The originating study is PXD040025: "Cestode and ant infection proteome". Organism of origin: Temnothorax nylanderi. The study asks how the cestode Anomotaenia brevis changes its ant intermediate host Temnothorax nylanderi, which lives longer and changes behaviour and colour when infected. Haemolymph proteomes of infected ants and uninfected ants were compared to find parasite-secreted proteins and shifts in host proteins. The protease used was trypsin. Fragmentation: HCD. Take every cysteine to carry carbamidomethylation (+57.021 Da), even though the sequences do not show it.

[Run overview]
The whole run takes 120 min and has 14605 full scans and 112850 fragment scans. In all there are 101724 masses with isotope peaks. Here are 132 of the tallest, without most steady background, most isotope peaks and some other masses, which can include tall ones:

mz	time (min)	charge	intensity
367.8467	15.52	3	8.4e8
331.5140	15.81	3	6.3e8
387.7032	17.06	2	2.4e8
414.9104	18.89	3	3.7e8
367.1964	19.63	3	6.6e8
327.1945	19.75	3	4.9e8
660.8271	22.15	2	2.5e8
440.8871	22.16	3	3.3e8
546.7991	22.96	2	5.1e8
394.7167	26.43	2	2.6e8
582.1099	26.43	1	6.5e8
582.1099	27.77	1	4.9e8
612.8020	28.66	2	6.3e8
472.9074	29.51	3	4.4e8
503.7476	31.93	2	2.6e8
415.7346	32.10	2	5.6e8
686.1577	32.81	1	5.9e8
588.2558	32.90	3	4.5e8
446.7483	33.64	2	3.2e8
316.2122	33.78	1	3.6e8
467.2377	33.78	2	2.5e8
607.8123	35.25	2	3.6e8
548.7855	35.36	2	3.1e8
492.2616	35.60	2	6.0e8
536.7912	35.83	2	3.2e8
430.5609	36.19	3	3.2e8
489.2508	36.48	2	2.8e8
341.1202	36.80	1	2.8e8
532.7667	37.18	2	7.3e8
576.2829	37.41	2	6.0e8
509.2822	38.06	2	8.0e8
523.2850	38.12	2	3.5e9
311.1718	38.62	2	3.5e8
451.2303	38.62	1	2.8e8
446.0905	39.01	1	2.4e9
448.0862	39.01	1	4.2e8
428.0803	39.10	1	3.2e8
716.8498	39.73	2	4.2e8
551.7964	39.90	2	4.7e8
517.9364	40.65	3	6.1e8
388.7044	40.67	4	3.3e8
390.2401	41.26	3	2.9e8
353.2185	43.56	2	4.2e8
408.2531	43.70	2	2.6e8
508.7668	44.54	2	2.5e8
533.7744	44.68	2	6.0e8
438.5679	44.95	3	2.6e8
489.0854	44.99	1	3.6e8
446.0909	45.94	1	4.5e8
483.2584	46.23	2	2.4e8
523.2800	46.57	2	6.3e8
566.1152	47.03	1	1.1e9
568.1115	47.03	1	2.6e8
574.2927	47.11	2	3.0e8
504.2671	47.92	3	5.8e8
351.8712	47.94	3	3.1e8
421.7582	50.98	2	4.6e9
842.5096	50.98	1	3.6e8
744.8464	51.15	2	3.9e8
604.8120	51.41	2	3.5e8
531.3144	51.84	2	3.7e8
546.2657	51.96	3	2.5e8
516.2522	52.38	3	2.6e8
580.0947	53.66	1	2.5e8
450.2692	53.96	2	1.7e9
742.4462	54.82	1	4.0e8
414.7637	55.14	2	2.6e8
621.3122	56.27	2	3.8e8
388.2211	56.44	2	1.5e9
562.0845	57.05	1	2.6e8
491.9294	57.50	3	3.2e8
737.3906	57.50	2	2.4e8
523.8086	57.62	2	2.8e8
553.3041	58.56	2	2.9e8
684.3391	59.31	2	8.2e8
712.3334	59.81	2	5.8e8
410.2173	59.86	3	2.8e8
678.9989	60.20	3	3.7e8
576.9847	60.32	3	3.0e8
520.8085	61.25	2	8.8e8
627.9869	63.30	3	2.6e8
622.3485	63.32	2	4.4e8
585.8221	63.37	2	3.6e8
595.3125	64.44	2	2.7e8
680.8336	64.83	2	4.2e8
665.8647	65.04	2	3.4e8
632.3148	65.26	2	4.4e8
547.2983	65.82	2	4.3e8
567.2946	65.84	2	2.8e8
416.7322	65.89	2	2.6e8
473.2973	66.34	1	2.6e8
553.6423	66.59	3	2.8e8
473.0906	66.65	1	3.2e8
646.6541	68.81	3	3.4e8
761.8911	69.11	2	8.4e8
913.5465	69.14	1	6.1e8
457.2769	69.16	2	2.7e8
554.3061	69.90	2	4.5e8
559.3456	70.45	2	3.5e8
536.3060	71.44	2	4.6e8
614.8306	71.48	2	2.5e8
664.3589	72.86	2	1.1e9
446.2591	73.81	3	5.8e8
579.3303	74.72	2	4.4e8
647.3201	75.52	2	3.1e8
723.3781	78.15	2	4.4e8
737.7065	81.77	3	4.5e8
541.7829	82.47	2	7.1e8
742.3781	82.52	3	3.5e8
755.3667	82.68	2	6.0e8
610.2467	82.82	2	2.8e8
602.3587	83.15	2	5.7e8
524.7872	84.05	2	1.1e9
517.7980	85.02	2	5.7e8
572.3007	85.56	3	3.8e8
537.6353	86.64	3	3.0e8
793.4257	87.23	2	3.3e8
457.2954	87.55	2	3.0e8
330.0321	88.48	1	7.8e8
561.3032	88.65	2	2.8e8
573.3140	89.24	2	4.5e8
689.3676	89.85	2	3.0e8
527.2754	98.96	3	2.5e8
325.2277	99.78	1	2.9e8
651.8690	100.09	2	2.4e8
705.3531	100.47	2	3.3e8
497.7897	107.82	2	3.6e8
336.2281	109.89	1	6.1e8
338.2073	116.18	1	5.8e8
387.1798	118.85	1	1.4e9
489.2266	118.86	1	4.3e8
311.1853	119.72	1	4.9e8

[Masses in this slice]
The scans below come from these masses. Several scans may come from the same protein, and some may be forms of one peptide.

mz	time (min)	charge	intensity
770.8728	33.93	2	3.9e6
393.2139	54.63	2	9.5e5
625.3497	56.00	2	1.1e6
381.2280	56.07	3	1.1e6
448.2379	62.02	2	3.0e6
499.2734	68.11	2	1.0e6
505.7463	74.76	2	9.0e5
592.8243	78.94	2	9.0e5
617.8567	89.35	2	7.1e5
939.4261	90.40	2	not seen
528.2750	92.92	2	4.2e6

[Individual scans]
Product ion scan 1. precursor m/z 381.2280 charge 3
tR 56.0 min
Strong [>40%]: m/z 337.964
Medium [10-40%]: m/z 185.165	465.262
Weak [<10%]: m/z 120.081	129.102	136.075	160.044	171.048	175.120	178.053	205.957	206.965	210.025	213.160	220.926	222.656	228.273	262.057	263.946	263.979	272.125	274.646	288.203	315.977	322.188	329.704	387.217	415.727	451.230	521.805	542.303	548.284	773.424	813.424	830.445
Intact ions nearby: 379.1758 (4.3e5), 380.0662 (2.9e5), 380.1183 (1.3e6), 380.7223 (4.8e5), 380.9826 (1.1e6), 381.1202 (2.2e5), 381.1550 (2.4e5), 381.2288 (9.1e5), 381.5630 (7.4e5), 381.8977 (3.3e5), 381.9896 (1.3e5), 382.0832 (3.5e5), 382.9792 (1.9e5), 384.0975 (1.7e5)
Candidates:
- VLVGDVDLRR, probability 0.99
Ion assignments:
m/z 175.120: y1
m/z 185.165: a2
m/z 213.160: b2
m/z 222.656: y3 2+
m/z 272.125: int(VGD)
m/z 329.704: y5 2+
m/z 387.217: y6 2+
m/z 415.727: y7 2+
m/z 465.262: y8 2+
m/z 521.805: y9 2+
m/z 542.303: y4-NH3
m/z 773.424: y6
m/z 813.424: y7-NH3
m/z 830.445: y7

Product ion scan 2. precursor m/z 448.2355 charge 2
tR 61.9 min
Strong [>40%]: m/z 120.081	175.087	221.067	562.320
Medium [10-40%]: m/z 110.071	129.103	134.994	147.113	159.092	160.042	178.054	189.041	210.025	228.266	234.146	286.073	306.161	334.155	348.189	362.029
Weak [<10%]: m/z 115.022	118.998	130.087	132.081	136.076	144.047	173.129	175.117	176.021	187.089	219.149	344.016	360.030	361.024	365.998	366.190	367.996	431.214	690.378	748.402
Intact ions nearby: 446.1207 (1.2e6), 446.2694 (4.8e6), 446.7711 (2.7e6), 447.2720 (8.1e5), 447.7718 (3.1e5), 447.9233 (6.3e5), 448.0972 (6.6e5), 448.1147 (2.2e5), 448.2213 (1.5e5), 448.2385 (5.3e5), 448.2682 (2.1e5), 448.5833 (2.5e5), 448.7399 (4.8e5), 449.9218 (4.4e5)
Candidates:
- FWITNSK, probability 0.85
- other, probability 0.15
Ion assignments:
m/z 120.081: Imm-F
m/z 129.103: y1-H2O
m/z 130.087: y1-NH3
m/z 147.113: y1
m/z 159.092: Imm-W
m/z 234.146: y2
m/z 306.161: a2
m/z 334.155: b2
m/z 348.189: y3
m/z 366.190: y6-NH3 2+
m/z 562.320: y5
m/z 748.402: y6

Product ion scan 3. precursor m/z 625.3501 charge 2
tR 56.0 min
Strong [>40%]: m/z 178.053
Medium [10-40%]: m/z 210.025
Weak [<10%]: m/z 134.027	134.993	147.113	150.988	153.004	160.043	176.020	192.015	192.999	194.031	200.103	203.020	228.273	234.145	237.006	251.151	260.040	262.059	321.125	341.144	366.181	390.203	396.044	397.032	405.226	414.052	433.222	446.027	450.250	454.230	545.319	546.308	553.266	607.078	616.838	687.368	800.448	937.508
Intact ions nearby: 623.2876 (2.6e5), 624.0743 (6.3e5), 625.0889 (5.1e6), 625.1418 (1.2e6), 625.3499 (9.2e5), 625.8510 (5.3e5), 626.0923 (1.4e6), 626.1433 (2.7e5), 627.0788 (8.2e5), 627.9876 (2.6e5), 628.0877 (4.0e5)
Candidates:
- QALHIPNELSK, probability 0.90
Ion assignments:
m/z 147.113: y1
m/z 200.103: b2
m/z 234.145: y2
m/z 433.222: b4-NH3
m/z 450.250: b4
m/z 545.319: b5-H2O
m/z 546.308: b5-NH3
m/z 616.838: parent-NH3 2+
m/z 687.368: y6
m/z 800.448: y7
m/z 937.508: y8

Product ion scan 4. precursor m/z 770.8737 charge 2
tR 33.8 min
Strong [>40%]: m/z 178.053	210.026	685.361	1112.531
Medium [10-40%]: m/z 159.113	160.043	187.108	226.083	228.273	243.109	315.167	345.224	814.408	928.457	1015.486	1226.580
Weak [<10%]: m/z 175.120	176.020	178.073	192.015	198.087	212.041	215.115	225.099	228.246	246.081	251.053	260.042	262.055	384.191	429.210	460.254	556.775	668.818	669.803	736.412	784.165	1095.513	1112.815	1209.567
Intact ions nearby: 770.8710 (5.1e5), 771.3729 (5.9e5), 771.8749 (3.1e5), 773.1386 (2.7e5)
Candidates:
- SVQNPSNEPQDGIR, probability 0.99
Ion assignments:
m/z 159.113: a2
m/z 175.120: y1
m/z 187.108: b2
m/z 215.115: int(QN-CO)
m/z 243.109: int(QN)
m/z 315.167: b3
m/z 345.224: y3
m/z 429.210: b4
m/z 460.254: y4
m/z 556.775: y10 2+
m/z 668.818: y12-H2O 2+
m/z 685.361: y6
m/z 814.408: y7
m/z 928.457: y8
m/z 1015.486: y9
m/z 1095.513: y10-NH3
m/z 1112.531: y10
m/z 1209.567: y11-NH3
m/z 1226.580: y11

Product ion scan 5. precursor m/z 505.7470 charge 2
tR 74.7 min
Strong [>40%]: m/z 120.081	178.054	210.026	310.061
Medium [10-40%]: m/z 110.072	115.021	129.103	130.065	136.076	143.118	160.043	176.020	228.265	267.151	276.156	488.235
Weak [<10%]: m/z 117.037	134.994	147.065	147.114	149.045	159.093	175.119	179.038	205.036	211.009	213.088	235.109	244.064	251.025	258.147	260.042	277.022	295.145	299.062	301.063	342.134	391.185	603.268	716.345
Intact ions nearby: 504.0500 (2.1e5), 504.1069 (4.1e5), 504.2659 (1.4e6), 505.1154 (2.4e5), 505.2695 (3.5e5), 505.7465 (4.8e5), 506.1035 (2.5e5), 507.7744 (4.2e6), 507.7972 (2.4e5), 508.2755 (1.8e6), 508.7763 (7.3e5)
Candidates:
- FFLDPDEK, probability 0.99
Ion assignments:
m/z 120.081: Imm-F
m/z 129.103: y1-H2O
m/z 147.114: y1
m/z 258.147: y2-H2O
m/z 267.151: a2
m/z 276.156: y2
m/z 295.145: b2
m/z 391.185: y3
m/z 488.235: y4
m/z 603.268: y5
m/z 716.345: y6

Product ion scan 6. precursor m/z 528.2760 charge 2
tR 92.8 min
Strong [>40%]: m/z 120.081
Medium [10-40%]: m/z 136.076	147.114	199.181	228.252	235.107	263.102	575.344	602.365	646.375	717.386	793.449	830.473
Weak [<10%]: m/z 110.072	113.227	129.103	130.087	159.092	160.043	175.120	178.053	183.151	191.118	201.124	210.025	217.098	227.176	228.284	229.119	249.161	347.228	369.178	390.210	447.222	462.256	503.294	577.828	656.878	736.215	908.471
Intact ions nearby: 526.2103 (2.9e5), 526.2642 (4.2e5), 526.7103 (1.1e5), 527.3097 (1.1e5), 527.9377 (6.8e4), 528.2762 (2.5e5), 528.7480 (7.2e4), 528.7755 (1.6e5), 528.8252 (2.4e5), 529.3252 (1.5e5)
Candidates:
- FDFALDSLK, probability 0.99
Ion assignments:
m/z 120.081: Imm-F
m/z 129.103: y1-H2O
m/z 130.087: y1-NH3
m/z 147.114: y1
m/z 201.124: int(SL)
m/z 229.119: int(LD)
m/z 235.107: a2
m/z 263.102: b2
m/z 347.228: y3
m/z 447.222: int(DFAL)
m/z 462.256: y4
m/z 575.344: y5
m/z 646.375: y6
m/z 793.449: y7
m/z 908.471: y8

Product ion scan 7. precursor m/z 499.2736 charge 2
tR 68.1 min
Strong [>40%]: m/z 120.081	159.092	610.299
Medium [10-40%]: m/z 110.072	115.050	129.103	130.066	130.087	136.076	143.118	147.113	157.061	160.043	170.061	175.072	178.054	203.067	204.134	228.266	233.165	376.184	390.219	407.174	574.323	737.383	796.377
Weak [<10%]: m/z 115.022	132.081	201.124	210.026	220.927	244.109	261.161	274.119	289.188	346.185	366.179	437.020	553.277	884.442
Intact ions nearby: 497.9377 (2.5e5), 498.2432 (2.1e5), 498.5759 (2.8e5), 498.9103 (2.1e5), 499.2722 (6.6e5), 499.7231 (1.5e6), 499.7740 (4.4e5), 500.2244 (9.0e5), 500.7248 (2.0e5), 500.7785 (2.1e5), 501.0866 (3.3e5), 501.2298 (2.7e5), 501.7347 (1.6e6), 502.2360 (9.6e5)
Candidates:
- IFYGLDAAK, probability 0.90
Ion assignments:
m/z 120.081: Imm-F
m/z 129.103: y1-H2O
m/z 130.087: y1-NH3
m/z 136.076: Imm-Y
m/z 147.113: y1
m/z 201.124: y2-NH3
m/z 233.165: a2
m/z 261.161: b2
m/z 289.188: y3
m/z 574.323: y6
m/z 737.383: y7
m/z 884.442: y8

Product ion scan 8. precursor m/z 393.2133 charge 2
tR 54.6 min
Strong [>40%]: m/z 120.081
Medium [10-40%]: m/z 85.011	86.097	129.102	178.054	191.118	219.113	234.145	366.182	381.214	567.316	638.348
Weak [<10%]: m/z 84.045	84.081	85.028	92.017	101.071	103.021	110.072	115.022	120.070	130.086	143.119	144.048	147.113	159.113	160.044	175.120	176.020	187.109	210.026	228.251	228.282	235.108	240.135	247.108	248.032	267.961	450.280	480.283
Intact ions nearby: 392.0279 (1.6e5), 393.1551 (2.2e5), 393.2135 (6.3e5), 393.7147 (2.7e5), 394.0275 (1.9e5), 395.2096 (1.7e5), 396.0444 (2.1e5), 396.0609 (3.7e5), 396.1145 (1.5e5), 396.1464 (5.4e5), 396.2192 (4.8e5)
Candidates:
- FASVFSK, probability 0.99
Ion assignments:
m/z 84.081: Imm-K-NH3
m/z 120.081: Imm-F
m/z 129.102: y1-H2O
m/z 130.086: y1-NH3
m/z 147.113: y1
m/z 159.113: int(SV-CO)
m/z 187.109: int(SV)
m/z 191.118: a2
m/z 219.113: b2
m/z 234.145: y2
m/z 235.108: int(FS)
m/z 381.214: y3
m/z 480.283: y4
m/z 567.316: y5
m/z 638.348: y6

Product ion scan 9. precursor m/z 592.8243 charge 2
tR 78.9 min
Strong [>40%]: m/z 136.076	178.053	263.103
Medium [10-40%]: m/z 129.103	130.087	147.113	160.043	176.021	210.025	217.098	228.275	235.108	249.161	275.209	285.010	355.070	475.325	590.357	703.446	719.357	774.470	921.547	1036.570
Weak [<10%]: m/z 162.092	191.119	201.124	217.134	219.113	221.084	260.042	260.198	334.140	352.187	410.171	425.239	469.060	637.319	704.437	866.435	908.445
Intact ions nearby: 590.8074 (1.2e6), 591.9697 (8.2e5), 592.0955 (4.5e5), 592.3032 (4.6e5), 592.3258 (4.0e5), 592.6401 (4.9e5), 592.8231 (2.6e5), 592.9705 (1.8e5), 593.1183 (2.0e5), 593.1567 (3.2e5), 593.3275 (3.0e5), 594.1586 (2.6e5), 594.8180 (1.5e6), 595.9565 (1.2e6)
Candidates:
- FDFALDSLKK via the M+1 peak, probability 0.99
Ion assignments:
m/z 129.103: y1-H2O
m/z 130.087: y1-NH3
m/z 147.113: y1
m/z 235.108: a2
m/z 263.103: b2
m/z 275.209: y2
m/z 334.140: int(DFA)
m/z 410.171: b3
m/z 475.325: y4
m/z 590.357: y5
m/z 703.446: y6
m/z 774.470: y7
m/z 921.547: y8
m/z 1036.570: y9

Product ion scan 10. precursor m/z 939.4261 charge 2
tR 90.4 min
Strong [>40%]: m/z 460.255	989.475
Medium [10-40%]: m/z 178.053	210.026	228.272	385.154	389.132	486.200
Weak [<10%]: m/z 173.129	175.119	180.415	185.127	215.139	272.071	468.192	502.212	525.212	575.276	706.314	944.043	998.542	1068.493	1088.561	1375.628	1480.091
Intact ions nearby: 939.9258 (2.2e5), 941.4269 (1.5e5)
Candidates:
- QCLTGDDVPSVMDPTSR, probability 0.90
Ion assignments:
m/z 175.119: y1
m/z 215.139: int(LT)
m/z 272.071: b2-NH3
m/z 385.154: b3-NH3
m/z 389.132: int(TGDD)
m/z 460.255: y4
m/z 486.200: b4-NH3
m/z 575.276: y5
m/z 706.314: y6
m/z 989.475: y9
m/z 1088.561: y10
m/z 1375.628: y13

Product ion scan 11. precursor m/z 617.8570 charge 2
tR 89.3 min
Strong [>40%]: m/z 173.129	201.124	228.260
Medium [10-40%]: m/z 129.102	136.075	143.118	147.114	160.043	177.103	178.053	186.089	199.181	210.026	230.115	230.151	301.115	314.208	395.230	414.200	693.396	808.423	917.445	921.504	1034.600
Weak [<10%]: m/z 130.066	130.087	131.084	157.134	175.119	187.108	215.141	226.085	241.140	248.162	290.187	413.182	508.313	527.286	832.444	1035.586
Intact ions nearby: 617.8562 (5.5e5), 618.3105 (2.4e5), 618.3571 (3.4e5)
Candidates:
- SIILDGQIFTK, probability 0.99
Ion assignments:
m/z 129.102: y1-H2O
m/z 130.087: y1-NH3
m/z 147.114: y1
m/z 173.129: a2
m/z 186.089: int(GQ)
m/z 201.124: b2
m/z 230.151: y2-H2O
m/z 248.162: y2
m/z 301.115: int(DGQ)
m/z 314.208: b3
m/z 395.230: y3
m/z 414.200: int(LDGQ)
m/z 508.313: y4
m/z 693.396: y6
m/z 808.423: y7
m/z 921.504: y8
m/z 1034.600: y9

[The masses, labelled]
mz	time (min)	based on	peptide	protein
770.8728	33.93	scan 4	SVQNPSNEPQDGIR	Antithrombin-III (A0A4S2L353)
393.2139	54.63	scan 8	FASVFSK	Apolipophorin (A0A4S2JTE9)
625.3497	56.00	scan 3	QALHIPNELSK	Antithrombin-III (A0A4S2L353)
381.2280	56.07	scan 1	VLVGDVDLRR	Apolipophorin (A0A4S2JTE9)
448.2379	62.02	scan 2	FWITNSK	Antithrombin-III (A0A4S2L353)
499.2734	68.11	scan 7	IFYGLDAAK	Apolipophorin (A0A4S2JTE9)
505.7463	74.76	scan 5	FFLDPDEK	Apolipophorin (A0A4S2JTE9)
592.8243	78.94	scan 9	FDFALDSLKK via the M+1 peak	Antithrombin-III (A0A4S2L353)
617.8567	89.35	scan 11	SIILDGQIFTK	Apolipophorin (A0A4S2JTE9)
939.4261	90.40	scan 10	QCLTGDDVPSVMDPTSR	Antithrombin-III (A0A4S2L353)
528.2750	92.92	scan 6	FDFALDSLK	Antithrombin-III (A0A4S2L353)

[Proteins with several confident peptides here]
- Scans 1, 5, 7, 8 and 11: 5 peptides of Apolipophorin (DBV15_05289, A0A4S2JTE9, Temnothorax longispinosus). These scans cover residues 3138-3145, 3966-3976, 4066-4074, 4083-4092 and 4132-4138 of its 4209 residues.
- Scans 2, 3, 4, 6, 9 and 10: 6 peptides of Antithrombin-III (DBV15_10744, A0A4S2L353, Temnothorax longispinosus). These scans cover residues 5-21, 29-38, 76-86, 121-127 and 265-278 of its 433 residues.